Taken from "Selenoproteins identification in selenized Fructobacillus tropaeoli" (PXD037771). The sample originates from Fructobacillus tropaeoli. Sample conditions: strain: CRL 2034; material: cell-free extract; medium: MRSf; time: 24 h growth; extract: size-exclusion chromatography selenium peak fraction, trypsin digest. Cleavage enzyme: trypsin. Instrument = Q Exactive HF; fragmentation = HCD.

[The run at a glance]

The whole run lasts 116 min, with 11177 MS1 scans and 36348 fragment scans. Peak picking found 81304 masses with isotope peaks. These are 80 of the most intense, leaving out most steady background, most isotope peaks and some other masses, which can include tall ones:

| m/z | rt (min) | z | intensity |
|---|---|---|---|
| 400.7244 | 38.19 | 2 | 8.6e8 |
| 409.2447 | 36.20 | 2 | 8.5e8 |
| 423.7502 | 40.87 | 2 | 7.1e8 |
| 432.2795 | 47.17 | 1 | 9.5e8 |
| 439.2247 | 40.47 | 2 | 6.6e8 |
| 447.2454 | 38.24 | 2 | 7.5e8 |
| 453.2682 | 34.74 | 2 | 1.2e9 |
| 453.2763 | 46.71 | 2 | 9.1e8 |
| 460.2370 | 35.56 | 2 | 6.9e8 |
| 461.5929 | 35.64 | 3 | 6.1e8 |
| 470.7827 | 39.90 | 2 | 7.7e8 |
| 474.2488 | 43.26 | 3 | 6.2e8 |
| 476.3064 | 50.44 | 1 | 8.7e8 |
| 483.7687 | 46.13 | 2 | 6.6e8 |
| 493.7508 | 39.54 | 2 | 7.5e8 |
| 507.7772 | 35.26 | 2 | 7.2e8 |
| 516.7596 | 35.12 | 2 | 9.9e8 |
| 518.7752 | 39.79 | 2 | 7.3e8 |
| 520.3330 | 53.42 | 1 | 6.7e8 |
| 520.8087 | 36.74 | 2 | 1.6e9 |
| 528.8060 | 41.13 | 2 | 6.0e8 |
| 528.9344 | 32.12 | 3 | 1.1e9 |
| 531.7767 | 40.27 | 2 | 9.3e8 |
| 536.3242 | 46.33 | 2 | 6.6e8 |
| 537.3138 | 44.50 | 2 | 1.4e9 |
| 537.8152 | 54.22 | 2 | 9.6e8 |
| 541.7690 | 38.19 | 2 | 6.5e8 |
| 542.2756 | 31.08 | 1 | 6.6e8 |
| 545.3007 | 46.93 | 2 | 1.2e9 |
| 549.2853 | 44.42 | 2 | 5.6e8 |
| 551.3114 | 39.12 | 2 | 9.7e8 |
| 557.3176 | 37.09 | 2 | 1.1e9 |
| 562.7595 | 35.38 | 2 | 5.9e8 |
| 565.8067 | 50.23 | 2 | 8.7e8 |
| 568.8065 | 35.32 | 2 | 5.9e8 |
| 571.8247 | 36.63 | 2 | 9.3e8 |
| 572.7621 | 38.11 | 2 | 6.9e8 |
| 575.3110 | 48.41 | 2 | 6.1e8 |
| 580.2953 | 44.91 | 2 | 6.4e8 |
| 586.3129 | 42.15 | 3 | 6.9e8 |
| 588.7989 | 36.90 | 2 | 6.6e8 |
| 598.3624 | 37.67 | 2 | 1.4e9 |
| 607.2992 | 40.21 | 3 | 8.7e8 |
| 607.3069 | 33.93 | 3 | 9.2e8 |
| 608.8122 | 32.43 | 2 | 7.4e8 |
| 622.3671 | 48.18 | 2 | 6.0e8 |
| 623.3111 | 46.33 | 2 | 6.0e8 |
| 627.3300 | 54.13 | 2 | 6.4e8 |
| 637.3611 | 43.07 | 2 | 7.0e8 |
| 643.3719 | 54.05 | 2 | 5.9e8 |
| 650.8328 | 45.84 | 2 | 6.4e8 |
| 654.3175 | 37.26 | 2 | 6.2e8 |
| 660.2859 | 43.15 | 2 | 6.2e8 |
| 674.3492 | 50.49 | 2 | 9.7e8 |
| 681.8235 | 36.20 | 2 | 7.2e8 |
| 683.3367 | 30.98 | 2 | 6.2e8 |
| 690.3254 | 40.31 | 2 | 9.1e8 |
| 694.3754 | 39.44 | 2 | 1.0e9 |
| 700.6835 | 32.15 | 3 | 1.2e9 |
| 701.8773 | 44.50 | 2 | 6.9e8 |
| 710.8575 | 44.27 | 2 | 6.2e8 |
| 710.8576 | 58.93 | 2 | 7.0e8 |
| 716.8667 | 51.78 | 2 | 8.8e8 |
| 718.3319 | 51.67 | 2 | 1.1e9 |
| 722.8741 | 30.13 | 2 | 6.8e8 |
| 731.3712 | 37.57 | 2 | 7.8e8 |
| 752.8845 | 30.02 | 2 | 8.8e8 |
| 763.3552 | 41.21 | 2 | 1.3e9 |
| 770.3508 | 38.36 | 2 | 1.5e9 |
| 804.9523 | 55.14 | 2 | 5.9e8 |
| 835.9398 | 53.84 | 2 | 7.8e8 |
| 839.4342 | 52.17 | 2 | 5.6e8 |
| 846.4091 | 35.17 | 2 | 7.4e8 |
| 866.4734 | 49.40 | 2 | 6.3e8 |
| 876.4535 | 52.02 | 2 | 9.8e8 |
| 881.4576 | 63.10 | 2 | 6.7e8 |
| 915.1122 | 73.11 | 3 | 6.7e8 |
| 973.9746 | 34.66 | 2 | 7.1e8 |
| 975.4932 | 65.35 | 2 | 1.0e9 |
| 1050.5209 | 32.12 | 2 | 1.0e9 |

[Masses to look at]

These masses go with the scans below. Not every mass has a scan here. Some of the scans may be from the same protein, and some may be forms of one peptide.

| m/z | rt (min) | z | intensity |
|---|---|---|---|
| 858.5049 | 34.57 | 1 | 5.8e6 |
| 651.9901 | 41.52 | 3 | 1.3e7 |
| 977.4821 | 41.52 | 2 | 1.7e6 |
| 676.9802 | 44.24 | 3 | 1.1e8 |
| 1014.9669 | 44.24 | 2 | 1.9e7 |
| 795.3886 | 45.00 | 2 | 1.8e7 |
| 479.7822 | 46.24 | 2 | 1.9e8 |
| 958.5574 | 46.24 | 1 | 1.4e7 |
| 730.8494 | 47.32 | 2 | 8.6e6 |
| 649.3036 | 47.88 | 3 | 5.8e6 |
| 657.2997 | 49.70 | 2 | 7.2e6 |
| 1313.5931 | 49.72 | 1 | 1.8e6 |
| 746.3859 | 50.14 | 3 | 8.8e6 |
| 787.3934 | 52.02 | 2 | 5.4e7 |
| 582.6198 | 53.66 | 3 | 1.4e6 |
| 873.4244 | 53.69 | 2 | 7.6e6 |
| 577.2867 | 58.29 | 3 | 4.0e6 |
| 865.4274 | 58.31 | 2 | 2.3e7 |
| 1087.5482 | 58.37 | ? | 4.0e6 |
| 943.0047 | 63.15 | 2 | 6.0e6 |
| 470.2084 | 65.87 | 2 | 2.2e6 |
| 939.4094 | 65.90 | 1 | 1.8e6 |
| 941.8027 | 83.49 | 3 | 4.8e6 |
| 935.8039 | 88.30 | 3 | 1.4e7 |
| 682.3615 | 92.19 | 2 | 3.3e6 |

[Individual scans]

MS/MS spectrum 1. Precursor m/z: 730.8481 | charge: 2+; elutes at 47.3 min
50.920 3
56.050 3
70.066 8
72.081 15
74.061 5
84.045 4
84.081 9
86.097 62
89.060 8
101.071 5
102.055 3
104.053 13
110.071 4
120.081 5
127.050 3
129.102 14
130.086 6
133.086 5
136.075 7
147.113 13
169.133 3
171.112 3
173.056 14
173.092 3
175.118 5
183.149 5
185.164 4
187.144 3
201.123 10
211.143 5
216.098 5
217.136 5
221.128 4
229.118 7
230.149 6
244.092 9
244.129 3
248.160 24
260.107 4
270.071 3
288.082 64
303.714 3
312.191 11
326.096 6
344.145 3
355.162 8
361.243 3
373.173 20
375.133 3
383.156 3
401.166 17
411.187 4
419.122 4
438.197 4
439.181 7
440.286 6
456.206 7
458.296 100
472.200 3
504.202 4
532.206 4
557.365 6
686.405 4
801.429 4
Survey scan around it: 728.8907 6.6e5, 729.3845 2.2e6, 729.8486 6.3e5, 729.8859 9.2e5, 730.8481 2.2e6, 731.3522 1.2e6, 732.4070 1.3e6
Peak labels:
70.066,immonium P
72.081,immonium V
74.061,immonium T
84.045,immonium E-H2O
84.081,immonium K-NH3
86.097,immonium L/I
101.071,immonium Q
102.055,immonium E
104.053,immonium M
129.102,y1-H2O+
130.086,y1-NH3+
147.113,y1+
173.056,b2+
183.149,internal PL-CO
201.123,internal DL-CO
211.143,internal PL
216.098,internal QD-CO
229.118,internal DL
230.149,y2-H2O+
244.092,internal QD
248.160,y2+
260.107,internal MQ
270.071,b3-H2O+
288.082,b3+
312.191,internal PLT
344.145,internal DDL
361.243,y3+
373.173,a4+
375.133,internal MQD
383.156,b4-H2O+
401.166,b4+
440.286,y4-H2O+
458.296,y4+
472.200,internal QDEV
532.206,b5+
557.365,y5+
686.405,y6+
801.429,y7+
Leading candidate: GDDLMQDEVPLTK
P(correct): 0.99
Also possible: none found
Protein: UTP--glucose-1-phosphate uridylyltransferase (galU, A0A3F3H6T5)

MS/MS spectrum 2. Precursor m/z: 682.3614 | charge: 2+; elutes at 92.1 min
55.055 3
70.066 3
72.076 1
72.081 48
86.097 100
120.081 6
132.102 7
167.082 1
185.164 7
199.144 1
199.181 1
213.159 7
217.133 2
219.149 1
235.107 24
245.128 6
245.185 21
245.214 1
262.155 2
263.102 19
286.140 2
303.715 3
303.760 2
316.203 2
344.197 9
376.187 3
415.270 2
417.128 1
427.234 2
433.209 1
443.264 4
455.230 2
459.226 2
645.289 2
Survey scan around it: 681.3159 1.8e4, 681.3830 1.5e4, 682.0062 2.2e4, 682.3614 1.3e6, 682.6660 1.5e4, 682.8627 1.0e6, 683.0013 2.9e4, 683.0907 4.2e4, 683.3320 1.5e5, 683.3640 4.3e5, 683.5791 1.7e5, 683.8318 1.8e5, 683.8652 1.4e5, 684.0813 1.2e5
Peak labels:
70.066,immonium P
72.081,immonium V
86.097,immonium L/I
120.081,immonium F
132.102,y1+
185.164,internal VL-CO
199.144,internal VV
213.159,internal VL
217.133,internal PF-CO
235.107,a2+
245.128,internal PF
245.185,y2+
263.102,b2+
286.140,internal IGD
344.197,internal PFV
376.187,b3+
433.209,b4+
443.264,internal PFVV
Leading candidate: DFIGDEPFVVLL
P(correct): 0.55
Also possible: none of these (prob. 0.45)
Protein: UTP--glucose-1-phosphate uridylyltransferase (galU, A0A3F3H6T5), if the peptide is right

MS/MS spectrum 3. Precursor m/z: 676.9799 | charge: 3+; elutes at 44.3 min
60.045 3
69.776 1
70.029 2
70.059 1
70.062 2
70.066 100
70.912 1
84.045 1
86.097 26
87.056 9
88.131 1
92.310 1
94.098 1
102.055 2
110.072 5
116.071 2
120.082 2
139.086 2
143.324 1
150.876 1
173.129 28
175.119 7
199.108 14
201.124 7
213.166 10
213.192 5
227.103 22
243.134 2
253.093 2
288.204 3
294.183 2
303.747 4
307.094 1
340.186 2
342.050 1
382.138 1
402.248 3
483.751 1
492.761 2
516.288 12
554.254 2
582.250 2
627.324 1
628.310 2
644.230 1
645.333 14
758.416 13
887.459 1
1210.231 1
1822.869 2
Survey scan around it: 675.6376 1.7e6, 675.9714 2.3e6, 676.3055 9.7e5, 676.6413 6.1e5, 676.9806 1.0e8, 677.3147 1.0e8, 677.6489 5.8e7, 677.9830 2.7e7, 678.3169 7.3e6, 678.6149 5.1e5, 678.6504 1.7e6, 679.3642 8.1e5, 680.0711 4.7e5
Peak labels:
60.045,a1+
70.066,immonium P
84.045,immonium E-H2O
86.097,immonium L/I
87.056,immonium N
102.055,immonium E
110.072,immonium H
120.082,immonium F
173.129,a2+
175.119,y1+
199.108,internal PE-CO
201.124,b2+
227.103,internal PE
243.134,internal IE
253.093,internal DH
288.204,y2+
340.186,internal PEL
382.138,internal EDH
402.248,y3+
483.751,y8-H2O++
492.761,y8++
516.288,y4+
554.254,a5+
582.250,b5+
627.324,y5-H2O+
628.310,y5-NH3+
645.333,y5+
758.416,y6+
887.459,y7+
Leading candidate: SIEDHFDSNPELENNLR
P(correct): 0.99
Also possible: none found
Protein: UTP--glucose-1-phosphate uridylyltransferase (galU, A0A3F3H6T5)

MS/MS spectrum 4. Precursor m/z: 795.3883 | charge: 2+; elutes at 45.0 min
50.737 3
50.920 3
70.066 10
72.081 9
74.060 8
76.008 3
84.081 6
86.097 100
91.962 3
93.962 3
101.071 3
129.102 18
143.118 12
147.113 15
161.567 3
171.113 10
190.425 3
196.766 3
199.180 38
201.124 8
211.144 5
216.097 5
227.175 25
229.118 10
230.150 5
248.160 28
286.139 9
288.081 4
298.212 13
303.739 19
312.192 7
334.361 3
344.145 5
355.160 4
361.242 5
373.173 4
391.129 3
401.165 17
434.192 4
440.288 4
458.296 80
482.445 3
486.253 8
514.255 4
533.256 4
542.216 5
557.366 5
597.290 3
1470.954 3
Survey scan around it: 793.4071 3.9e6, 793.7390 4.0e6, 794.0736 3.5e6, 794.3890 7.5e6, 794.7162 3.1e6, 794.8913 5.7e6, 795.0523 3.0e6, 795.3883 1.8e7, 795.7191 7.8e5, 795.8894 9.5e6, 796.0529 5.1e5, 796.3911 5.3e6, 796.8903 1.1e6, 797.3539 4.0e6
Against scan 1, the neutral mass is about 129.08 Da heavier. Shared peaks include that scan's y1+, y2+, y3+, y4+ and y5+.
Peak labels:
70.066,immonium P
72.081,immonium V
74.060,immonium T
84.081,immonium K-NH3
86.097,immonium L/I
101.071,immonium Q
129.102,y1-H2O+
143.118,a2+
147.113,y1+
171.113,b2+
201.124,internal DL-CO
211.144,internal PL
229.118,internal DL
230.150,y2-H2O+
248.160,y2+
286.139,b3+
288.081,internal GDD
312.192,internal PLT
344.145,internal DDL
361.242,y3+
373.173,a4+
391.129,internal M(ox)QD
401.165,b4+
440.288,y4-H2O+
458.296,y4+
486.253,a5+
514.255,b5+
557.366,y5+
597.290,b6-CH4SO+
Leading candidate: LGDDLM(ox)QDEVPLTK
P(correct): 0.99
Also possible: none found
Protein: UTP--glucose-1-phosphate uridylyltransferase (galU, A0A3F3H6T5)

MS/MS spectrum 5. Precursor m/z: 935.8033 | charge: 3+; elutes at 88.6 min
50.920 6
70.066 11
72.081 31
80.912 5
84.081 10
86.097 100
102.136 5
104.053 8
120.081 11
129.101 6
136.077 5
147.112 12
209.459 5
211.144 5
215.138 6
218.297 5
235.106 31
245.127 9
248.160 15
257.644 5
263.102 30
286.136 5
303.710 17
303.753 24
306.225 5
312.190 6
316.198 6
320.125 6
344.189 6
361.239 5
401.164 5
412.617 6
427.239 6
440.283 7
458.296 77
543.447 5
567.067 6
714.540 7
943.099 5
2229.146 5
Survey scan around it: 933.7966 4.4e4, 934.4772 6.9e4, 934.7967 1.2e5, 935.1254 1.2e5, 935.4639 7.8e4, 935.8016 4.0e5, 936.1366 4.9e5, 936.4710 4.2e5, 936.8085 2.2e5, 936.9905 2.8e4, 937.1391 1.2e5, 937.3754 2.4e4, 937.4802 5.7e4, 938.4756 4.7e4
Against scan 1, the neutral mass is about 1344.71 Da heavier. Recurring here: scan 1's y1+, y2+ and y4+.
Peak labels:
70.066,immonium P
72.081,immonium V
84.081,immonium K-NH3
86.097,immonium L/I
104.053,immonium M
120.081,immonium F
129.101,y1-H2O+
147.112,y1+
211.144,internal PL
215.138,internal LT
235.106,a2+
245.127,internal PF
248.160,y2+
263.102,b2+
286.136,internal IGD
312.190,internal PLT
401.164,internal LGDD
440.283,y4-H2O+
458.296,y4+
Leading candidate: DFIGDEPFVVLLGDDLMQDEVPLTK
P(correct): 0.60
Also possible: none of these (prob. 0.40)
Protein: UTP--glucose-1-phosphate uridylyltransferase (galU, A0A3F3H6T5), if the peptide is right

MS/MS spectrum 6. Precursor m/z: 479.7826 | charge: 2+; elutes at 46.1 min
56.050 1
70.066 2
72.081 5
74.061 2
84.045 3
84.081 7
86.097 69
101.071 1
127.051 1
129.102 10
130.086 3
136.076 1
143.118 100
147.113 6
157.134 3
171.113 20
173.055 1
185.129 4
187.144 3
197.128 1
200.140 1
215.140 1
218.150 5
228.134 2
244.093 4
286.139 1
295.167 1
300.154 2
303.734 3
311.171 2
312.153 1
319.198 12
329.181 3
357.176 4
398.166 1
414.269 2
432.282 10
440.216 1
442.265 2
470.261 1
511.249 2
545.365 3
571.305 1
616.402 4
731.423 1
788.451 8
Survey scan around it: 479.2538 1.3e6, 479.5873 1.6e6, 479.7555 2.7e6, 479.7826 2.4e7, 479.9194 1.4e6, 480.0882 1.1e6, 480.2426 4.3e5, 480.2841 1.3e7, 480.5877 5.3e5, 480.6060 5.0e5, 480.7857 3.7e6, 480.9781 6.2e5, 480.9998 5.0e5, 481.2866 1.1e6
Peak labels:
74.061,immonium T
84.081,immonium K-NH3
86.097,immonium L/I
129.102,y1-H2O+
130.086,y1-NH3+
143.118,a2+
147.113,y1+
157.134,internal AI-CO
171.113,b2+
173.055,internal GD
185.129,internal AI
187.144,internal LT-CO
197.128,internal LT-H2O
200.140,a3+
215.140,internal LT
218.150,y2+
228.134,b3+
244.093,internal GDA
286.139,internal LGD
300.154,internal DAI
319.198,y3+
357.176,internal LGDA
414.269,y4-H2O+
432.282,y4+
442.265,y9-H2O++
545.365,y5+
616.402,y6+
731.423,y7+
788.451,y8+
Leading candidate: GLGDAILTAK
P(correct): 0.99
Also possible: none found
Protein: UTP--glucose-1-phosphate uridylyltransferase (galU, A0A3F3H6T5)

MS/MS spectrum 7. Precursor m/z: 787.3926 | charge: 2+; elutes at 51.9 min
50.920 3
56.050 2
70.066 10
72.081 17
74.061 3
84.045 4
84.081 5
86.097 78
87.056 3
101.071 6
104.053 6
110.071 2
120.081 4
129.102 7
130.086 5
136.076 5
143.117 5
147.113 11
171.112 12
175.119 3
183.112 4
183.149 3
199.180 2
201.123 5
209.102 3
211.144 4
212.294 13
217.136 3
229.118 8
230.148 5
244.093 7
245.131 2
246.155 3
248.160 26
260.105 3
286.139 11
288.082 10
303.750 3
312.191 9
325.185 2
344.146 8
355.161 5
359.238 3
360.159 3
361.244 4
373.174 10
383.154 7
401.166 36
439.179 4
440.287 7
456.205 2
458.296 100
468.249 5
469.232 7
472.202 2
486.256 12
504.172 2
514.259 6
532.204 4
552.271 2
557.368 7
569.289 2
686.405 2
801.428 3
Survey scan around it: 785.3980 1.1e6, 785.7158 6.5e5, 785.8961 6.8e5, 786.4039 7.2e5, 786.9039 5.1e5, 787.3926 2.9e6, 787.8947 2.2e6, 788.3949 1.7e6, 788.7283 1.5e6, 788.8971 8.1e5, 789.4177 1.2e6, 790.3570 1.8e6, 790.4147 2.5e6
Against scan 4, the neutral mass is about 15.99 Da lighter. The peaks in common include scan 4's b2+, b3+, b4+, y1+, y2+, y3+, y4+ and y5+.
Peak labels:
70.066,immonium P
72.081,immonium V
74.061,immonium T
84.045,immonium E-H2O
84.081,immonium K-NH3
86.097,immonium L/I
101.071,immonium Q
104.053,immonium M
129.102,y1-H2O+
130.086,y1-NH3+
143.117,a2+
147.113,y1+
171.112,b2+
183.149,internal PL-CO
201.123,internal DL-CO
211.144,internal PL
217.136,internal LM-CO
229.118,internal DL
230.148,y2-H2O+
244.093,internal QD
245.131,internal LM
248.160,y2+
260.105,internal MQ
286.139,b3+
288.082,internal GDD
312.191,internal PLT
344.146,internal DDL
360.159,internal DLM
361.244,y3+
373.174,a4+
383.154,b4-H2O+
401.166,b4+
440.287,y4-H2O+
458.296,y4+
472.202,internal QDEV
504.172,internal MQDE
557.368,y5+
686.405,y6+
801.428,y7+
Leading candidate: LGDDLMQDEVPLTK
P(correct): 0.99
Also possible: none found
Protein: UTP--glucose-1-phosphate uridylyltransferase (galU, A0A3F3H6T5)

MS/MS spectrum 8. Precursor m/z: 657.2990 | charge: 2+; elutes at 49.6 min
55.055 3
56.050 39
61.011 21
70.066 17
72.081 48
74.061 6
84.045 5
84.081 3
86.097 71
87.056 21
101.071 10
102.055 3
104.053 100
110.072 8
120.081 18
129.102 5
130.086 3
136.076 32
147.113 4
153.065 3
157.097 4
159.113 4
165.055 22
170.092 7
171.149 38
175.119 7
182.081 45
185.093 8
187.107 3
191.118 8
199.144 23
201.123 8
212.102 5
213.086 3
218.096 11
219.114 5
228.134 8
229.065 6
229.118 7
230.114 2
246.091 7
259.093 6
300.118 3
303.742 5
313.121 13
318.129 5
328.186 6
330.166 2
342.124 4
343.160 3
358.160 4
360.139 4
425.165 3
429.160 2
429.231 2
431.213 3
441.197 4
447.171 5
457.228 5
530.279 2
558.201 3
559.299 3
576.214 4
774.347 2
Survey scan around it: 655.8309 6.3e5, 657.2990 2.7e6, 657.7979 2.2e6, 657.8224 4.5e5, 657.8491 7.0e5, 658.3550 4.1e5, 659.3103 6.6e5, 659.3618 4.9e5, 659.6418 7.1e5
Peak labels:
72.081,immonium V
74.061,immonium T
84.045,immonium E-H2O
86.097,immonium L/I
87.056,immonium N
102.055,immonium E
104.053,immonium M
136.076,immonium Y
171.149,a2+
182.081,y1+
199.144,b2+
201.123,internal VE-CO
218.096,internal NM-CO
228.134,internal IN
229.118,internal VE
246.091,internal NM
259.093,internal EE
300.118,internal TTD-H2O
313.121,y2+
318.129,internal TTD
328.186,b3+
330.166,internal TDI
343.160,internal DIN
358.160,internal VEE
360.139,internal EET
429.231,a4+
431.213,internal TTDI
447.171,internal ETTD
457.228,b4+
774.347,b7+
Leading candidate: VVEETTDINMY
P(correct): 0.99
Also possible: none found
Protein: UTP--glucose-1-phosphate uridylyltransferase (galU, A0A3F3H6T5)

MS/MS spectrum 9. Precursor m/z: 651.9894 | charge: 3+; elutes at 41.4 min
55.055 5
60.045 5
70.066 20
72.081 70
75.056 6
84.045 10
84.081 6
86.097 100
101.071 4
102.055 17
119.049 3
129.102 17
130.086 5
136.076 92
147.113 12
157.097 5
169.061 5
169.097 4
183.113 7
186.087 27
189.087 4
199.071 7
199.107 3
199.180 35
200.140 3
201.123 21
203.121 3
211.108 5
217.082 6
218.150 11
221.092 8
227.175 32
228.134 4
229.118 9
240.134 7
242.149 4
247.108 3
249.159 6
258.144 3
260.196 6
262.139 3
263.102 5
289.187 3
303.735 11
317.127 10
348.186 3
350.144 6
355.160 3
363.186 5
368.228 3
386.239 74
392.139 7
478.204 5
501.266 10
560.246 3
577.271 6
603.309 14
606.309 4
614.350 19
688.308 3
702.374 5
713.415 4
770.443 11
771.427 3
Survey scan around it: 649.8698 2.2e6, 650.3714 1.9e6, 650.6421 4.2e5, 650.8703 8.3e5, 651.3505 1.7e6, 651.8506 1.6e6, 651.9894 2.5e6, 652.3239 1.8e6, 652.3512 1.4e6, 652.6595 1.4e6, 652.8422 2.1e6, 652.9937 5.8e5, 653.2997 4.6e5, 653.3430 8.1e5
Peak labels:
60.045,immonium S
70.066,immonium P
72.081,immonium V
84.045,immonium E-H2O
84.081,immonium K-NH3
86.097,immonium L/I
101.071,immonium Q
102.055,a1+
129.102,y1-H2O+
130.086,y1-NH3+
136.076,immonium Y
147.113,y1+
157.097,internal GV
169.097,internal PA
189.087,internal SE-CO
199.071,internal SE-H2O
200.140,y2-H2O+
201.123,a2+
211.108,b2-H2O+
217.082,internal SE
218.150,y2+
221.092,internal YG
228.134,internal QV
229.118,b2+
240.134,internal PAA
289.187,y3+
350.144,internal PHD
355.160,internal DPAA
368.228,y4-H2O+
386.239,y4+
478.204,internal PHDQ
501.266,y5+
560.246,b5-H2O+
577.271,internal PHDQV
614.350,y6+
688.308,b6-H2O+
713.415,y7+
770.443,y8+
Leading candidate: EVPHDQVSEYGVIDPAAK
P(correct): 0.99
Also possible: none found
Protein: UTP--glucose-1-phosphate uridylyltransferase (galU, A0A3F3H6T5)

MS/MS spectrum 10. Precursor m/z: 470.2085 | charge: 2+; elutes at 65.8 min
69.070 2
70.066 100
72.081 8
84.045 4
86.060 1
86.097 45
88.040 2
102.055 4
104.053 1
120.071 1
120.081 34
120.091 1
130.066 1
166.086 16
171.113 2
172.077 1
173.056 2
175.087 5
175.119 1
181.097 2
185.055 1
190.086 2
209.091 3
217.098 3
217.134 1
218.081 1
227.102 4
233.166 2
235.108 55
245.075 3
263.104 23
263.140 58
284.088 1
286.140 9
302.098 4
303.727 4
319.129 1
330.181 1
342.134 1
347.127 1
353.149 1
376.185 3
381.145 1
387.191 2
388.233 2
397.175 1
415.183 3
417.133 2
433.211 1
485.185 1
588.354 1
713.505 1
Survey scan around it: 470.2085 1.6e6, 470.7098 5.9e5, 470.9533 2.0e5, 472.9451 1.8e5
Peak labels:
70.066,immonium P
84.045,immonium E-H2O
86.097,immonium L/I
88.040,a1+
102.055,immonium E
120.081,immonium F
166.086,y1+
171.113,internal IG
173.056,internal GD
209.091,internal EP-H2O
227.102,internal EP
235.108,a2+
245.075,internal DE
263.104,b2+
263.140,y2+
284.088,internal GDE-H2O
286.140,internal IGD
302.098,internal GDE
376.185,b3+
415.183,internal IGDE
433.211,b4+
Leading candidate: DFIGDEPF
P(correct): 0.90
Also possible: none found
Protein: UTP--glucose-1-phosphate uridylyltransferase (galU, A0A3F3H6T5)

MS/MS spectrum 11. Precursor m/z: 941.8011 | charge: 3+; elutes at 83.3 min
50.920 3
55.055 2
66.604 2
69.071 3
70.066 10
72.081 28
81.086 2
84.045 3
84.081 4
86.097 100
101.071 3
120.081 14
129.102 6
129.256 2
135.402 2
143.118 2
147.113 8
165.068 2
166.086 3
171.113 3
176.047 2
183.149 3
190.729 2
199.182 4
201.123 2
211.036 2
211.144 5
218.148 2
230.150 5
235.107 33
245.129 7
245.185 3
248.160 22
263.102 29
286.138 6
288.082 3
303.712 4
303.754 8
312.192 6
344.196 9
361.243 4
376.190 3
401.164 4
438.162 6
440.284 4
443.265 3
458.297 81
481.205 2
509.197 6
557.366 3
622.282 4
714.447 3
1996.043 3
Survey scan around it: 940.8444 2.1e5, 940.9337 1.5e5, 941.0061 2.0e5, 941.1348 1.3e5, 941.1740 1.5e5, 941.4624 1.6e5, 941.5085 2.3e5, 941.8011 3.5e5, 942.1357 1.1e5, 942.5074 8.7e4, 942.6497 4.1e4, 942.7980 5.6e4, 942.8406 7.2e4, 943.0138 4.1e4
Peak labels:
70.066,immonium P
72.081,immonium V
84.045,immonium E-H2O
84.081,immonium K-NH3
86.097,immonium L/I
101.071,immonium Q
120.081,immonium F
129.102,y1-H2O+
143.118,internal IG-CO
147.113,y1+
171.113,internal IG
183.149,internal PL-CO
211.144,internal PL
230.150,y2-H2O+
235.107,a2+
245.129,internal PF
248.160,y2+
263.102,b2+
286.138,internal IGD
288.082,internal GDD
312.192,internal PLT
344.196,internal PFV
361.243,y3+
376.190,b3+
401.164,internal LGDD
440.284,y4-H2O+
443.265,internal PFVV
458.297,y4+
557.366,y5+
Leading candidate: DFIGDEPFVVLLGDDLM(ox)QDEVPLTK selected as M+2
P(correct): 0.90
Also possible: none found
Protein: UTP--glucose-1-phosphate uridylyltransferase (galU, A0A3F3H6T5)

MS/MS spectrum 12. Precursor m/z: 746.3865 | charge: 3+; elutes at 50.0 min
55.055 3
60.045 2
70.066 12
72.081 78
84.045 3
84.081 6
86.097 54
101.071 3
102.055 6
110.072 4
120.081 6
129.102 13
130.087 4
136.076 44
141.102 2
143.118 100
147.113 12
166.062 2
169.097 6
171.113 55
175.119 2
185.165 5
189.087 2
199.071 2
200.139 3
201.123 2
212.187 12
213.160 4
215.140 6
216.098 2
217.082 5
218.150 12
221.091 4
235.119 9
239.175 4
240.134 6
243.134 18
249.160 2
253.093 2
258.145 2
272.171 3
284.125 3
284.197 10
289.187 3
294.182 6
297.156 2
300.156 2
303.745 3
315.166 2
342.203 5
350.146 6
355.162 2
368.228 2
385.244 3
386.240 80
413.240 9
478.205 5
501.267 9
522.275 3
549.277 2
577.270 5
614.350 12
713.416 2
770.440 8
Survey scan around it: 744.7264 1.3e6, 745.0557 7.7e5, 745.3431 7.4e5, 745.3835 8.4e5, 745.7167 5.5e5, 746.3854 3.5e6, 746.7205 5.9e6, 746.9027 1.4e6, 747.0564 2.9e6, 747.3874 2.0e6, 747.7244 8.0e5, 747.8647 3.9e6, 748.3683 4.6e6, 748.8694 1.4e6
Relative to scan 9, this peptide measures about 283.19 Da heavier. Recurring here: that scan's y1+, y2+, y3+, y4+, y5+, y6+, y7+ and y8+.
Peak labels:
60.045,immonium S
70.066,immonium P
72.081,immonium V
84.045,immonium E-H2O
84.081,immonium K-NH3
86.097,immonium L/I
101.071,immonium Q
102.055,immonium E
110.072,immonium H
129.102,y1-H2O+
130.087,y1-NH3+
136.076,immonium Y
141.102,internal PA-CO
143.118,a2+
147.113,y1+
169.097,internal PA
171.113,b2+
185.165,internal VL-CO
189.087,internal SE-CO
199.071,internal SE-H2O
200.139,y2-H2O+
201.123,y2-NH3+
213.160,internal VL
215.140,internal LE-CO
217.082,internal SE
218.150,y2+
221.091,internal YG
235.119,internal PH
240.134,internal PAA
243.134,internal LE
253.093,internal HD
284.125,internal DPA
284.197,b3+
289.187,y3+
297.156,internal QVS-H2O
315.166,internal QVS
342.203,internal VLE
350.146,internal PHD
355.162,internal DPAA
368.228,y4-H2O+
385.244,a4+
386.240,y4+
413.240,b4+
478.205,internal PHDQ
501.267,y5+
577.270,internal PHDQV
614.350,y6+
713.416,y7+
770.440,y8+
Leading candidate: AVLEVPHDQVSEYGVIDPAAK
P(correct): 0.99
Also possible: none found
Protein: UTP--glucose-1-phosphate uridylyltransferase (galU, A0A3F3H6T5)

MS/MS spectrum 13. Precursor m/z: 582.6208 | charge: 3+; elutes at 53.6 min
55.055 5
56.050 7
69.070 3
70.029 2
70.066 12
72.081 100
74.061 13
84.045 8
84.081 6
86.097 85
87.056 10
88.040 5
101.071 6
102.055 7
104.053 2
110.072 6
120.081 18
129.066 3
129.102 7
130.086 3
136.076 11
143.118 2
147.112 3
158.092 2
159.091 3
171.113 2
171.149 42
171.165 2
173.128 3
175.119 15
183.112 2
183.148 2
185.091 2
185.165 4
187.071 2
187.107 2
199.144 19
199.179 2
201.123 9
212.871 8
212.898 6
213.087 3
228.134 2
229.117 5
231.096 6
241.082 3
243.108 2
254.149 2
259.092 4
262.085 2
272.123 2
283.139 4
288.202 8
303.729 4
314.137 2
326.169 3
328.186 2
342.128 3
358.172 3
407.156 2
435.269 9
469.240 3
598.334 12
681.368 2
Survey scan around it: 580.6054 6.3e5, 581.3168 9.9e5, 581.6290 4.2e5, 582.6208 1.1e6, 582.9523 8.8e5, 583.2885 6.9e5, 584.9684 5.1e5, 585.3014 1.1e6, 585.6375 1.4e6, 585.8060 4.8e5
Peak labels:
72.081,immonium V
74.061,immonium T
84.045,immonium E-H2O
86.097,immonium L/I
87.056,immonium N
88.040,immonium D
102.055,immonium E
104.053,immonium M
120.081,immonium F
136.076,immonium Y
158.092,y1-NH3+
171.149,a2+
175.119,y1+
199.144,b2+
201.123,internal VE-CO
213.087,internal ET-H2O
228.134,internal IN
229.117,internal VE
231.096,internal ET
241.082,internal EE-H2O
259.092,internal EE
262.085,internal NM(ox)
288.202,y2+
328.186,b3+
435.269,y3+
598.334,y4+
681.368,y5-CH4SO+
Leading candidate: VVEETTDINM(ox)YFIR
P(correct): 0.90
Also possible: none found
Protein: UTP--glucose-1-phosphate uridylyltransferase (galU, A0A3F3H6T5)

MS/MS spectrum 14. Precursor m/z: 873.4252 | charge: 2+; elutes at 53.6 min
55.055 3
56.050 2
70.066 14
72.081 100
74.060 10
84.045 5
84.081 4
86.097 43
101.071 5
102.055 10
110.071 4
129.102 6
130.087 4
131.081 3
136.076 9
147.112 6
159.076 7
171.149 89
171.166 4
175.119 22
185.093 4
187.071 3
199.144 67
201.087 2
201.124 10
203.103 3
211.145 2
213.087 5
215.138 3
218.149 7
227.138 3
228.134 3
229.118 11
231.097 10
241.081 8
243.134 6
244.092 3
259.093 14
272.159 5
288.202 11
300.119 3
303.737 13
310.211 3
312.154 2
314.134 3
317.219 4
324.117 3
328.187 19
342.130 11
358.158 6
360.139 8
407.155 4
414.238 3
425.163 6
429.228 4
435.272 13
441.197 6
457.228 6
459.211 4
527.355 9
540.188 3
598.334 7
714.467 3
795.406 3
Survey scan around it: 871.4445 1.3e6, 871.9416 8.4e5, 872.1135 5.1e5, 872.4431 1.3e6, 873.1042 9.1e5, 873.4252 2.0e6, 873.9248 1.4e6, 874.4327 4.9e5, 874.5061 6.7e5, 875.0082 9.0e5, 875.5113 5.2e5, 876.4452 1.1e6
The same neutral mass as scan 13, at another charge and at about the same time. Recurring here: scan 13's b2+, b3+, y1+, y2+, y3+ and y4+.
Peak labels:
72.081,immonium V
74.060,immonium T
84.045,immonium E-H2O
86.097,immonium L/I
102.055,immonium E
136.076,immonium Y
171.149,a2+
175.119,y1+
185.093,internal TT-H2O
199.144,b2+
201.124,internal VE-CO
203.103,internal TT
213.087,internal ET-H2O
228.134,internal IN
229.118,internal VE
231.097,internal ET
241.081,internal EE-H2O
259.093,internal EE
288.202,y2+
328.187,b3+
342.130,internal EET-H2O
358.158,internal VEE
360.139,internal EET
435.272,y3+
457.228,b4+
459.211,internal VEET
598.334,y4+
Leading candidate: VVEETTDINM(ox)YFIR
P(correct): 0.99
Also possible: none found
Protein: UTP--glucose-1-phosphate uridylyltransferase (galU, A0A3F3H6T5)

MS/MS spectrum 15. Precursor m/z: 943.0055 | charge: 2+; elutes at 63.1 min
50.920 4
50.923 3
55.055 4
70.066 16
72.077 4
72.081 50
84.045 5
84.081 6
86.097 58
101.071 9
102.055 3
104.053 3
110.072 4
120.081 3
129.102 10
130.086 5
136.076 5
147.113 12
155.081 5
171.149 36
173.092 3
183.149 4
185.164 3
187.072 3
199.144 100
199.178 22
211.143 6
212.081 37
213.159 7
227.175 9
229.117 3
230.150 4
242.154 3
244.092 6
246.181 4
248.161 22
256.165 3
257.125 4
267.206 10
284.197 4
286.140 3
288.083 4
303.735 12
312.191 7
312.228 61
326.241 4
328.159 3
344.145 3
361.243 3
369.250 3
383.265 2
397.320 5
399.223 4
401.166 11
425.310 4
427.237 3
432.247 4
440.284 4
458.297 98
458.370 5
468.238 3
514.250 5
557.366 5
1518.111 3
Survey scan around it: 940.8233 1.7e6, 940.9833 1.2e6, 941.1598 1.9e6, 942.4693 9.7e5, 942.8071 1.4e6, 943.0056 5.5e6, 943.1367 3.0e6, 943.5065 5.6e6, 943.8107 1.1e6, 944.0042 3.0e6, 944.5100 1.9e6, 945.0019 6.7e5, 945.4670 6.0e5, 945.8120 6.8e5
Relative to scan 7, this peptide measures about 311.23 Da heavier. Shared peaks include that scan's y1+, y2+, y3+, y4+ and y5+.
Peak labels:
70.066,immonium P
72.081,immonium V
84.045,immonium E-H2O
84.081,immonium K-NH3
86.097,immonium L/I
101.071,immonium Q
102.055,immonium E
104.053,immonium M
129.102,y1-H2O+
130.086,y1-NH3+
147.113,y1+
171.149,a2+
183.149,internal PL-CO
185.164,internal VL-CO
199.144,b2+
199.178,internal LL-CO
211.143,internal PL
213.159,internal VL
227.175,internal LL
229.117,internal DL
230.150,y2-H2O+
244.092,internal QD
248.161,y2+
284.197,internal LLG
286.140,internal LGD
288.083,internal GDD
312.191,internal PLT
312.228,b3+
326.241,internal VLL
344.145,internal DDL
361.243,y3+
383.265,internal VLLG
397.320,a4+
399.223,internal LLGD
401.166,internal LGDD
425.310,b4+
440.284,y4-H2O+
458.297,y4+
557.366,y5+
Leading candidate: VVLLGDDLMQDEVPLTK
P(correct): 0.99
Also possible: none found
Protein: UTP--glucose-1-phosphate uridylyltransferase (galU, A0A3F3H6T5)

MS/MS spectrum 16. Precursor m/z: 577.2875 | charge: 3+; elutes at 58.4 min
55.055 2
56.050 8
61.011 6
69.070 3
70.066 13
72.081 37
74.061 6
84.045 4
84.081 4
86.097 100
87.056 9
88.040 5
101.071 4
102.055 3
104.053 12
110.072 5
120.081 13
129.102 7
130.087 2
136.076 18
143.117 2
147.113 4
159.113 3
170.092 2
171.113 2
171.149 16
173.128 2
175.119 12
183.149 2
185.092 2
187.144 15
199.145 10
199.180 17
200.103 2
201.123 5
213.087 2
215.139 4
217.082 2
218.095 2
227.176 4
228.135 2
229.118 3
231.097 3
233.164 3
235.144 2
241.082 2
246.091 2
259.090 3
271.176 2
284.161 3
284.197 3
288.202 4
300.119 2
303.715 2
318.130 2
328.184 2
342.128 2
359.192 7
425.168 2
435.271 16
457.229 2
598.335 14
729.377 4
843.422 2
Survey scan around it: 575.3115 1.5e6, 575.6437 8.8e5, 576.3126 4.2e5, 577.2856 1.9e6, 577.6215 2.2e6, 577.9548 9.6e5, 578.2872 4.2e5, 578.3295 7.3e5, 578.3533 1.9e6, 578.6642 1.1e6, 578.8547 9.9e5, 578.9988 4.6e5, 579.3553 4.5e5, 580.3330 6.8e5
Relative to scan 14, this peptide measures about 16.00 Da lighter. Shared peaks include scan 14's b2+, b3+, b4+, y1+, y2+, y3+ and y4+.
Peak labels:
72.081,immonium V
74.061,immonium T
84.045,immonium E-H2O
86.097,immonium L/I
87.056,immonium N
88.040,immonium D
102.055,immonium E
104.053,immonium M
120.081,immonium F
136.076,immonium Y
171.149,a2+
175.119,y1+
199.145,b2+
201.123,internal VE-CO
213.087,internal ET-H2O
217.082,internal TD
218.095,internal NM-CO
228.135,internal IN
229.118,internal VE
231.097,internal ET
241.082,internal EE-H2O
246.091,internal NM
259.090,internal EE
271.176,y2-NH3+
288.202,y2+
300.119,internal TTD-H2O
318.130,internal TTD
328.184,b3+
435.271,y3+
457.229,b4+
598.335,y4+
729.377,y5+
843.422,y6+
Leading candidate: VVEETTDINMYFIR
P(correct): 0.99
Also possible: none found
Protein: UTP--glucose-1-phosphate uridylyltransferase (galU, A0A3F3H6T5)

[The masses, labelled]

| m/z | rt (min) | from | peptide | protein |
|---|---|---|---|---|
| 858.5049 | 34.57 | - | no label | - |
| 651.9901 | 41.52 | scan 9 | EVPHDQVSEYGVIDPAAK | galU |
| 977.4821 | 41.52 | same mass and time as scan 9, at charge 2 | EVPHDQVSEYGVIDPAAK | galU |
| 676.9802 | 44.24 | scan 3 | SIEDHFDSNPELENNLR | galU |
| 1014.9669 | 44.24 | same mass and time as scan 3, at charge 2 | SIEDHFDSNPELENNLR | galU |
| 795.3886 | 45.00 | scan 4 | LGDDLM(ox)QDEVPLTK | galU |
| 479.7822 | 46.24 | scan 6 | GLGDAILTAK | galU |
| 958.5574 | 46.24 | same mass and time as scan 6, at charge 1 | GLGDAILTAK | galU |
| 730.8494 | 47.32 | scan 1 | GDDLMQDEVPLTK | galU |
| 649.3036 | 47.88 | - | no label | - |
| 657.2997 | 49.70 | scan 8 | VVEETTDINMY | galU |
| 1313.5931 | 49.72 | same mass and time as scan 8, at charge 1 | VVEETTDINMY | galU |
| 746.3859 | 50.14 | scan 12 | AVLEVPHDQVSEYGVIDPAAK | galU |
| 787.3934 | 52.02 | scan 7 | LGDDLMQDEVPLTK | galU |
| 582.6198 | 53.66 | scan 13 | VVEETTDINM(ox)YFIR | galU |
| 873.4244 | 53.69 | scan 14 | VVEETTDINM(ox)YFIR | galU |
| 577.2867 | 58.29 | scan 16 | VVEETTDINMYFIR | galU |
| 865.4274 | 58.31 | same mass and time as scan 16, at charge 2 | VVEETTDINMYFIR | galU |
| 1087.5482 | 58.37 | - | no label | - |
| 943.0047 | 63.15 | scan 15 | VVLLGDDLMQDEVPLTK | galU |
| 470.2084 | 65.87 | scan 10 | DFIGDEPF | galU |
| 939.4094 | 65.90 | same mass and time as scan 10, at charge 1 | DFIGDEPF | galU |
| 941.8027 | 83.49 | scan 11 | DFIGDEPFVVLLGDDLM(ox)QDEVPLTK selected as M+2 | galU |
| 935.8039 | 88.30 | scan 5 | DFIGDEPFVVLLGDDLMQDEVPLTK (uncertain) | galU, if the peptide is right |
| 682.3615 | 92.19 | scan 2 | DFIGDEPFVVLL (uncertain) | galU, if the peptide is right |

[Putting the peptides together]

- Scans 1, 3, 4, 6, 7, 8, 9, 10, 11, 12, 13, 14, 15 and 16: 11 peptides of UTP--glucose-1-phosphate uridylyltransferase (galU, A0A3F3H6T5). These scans cover residues 63-79, 89-102, 108-142 and 157-177 of its 291 residues. Scans 2 and 5 may belong here too.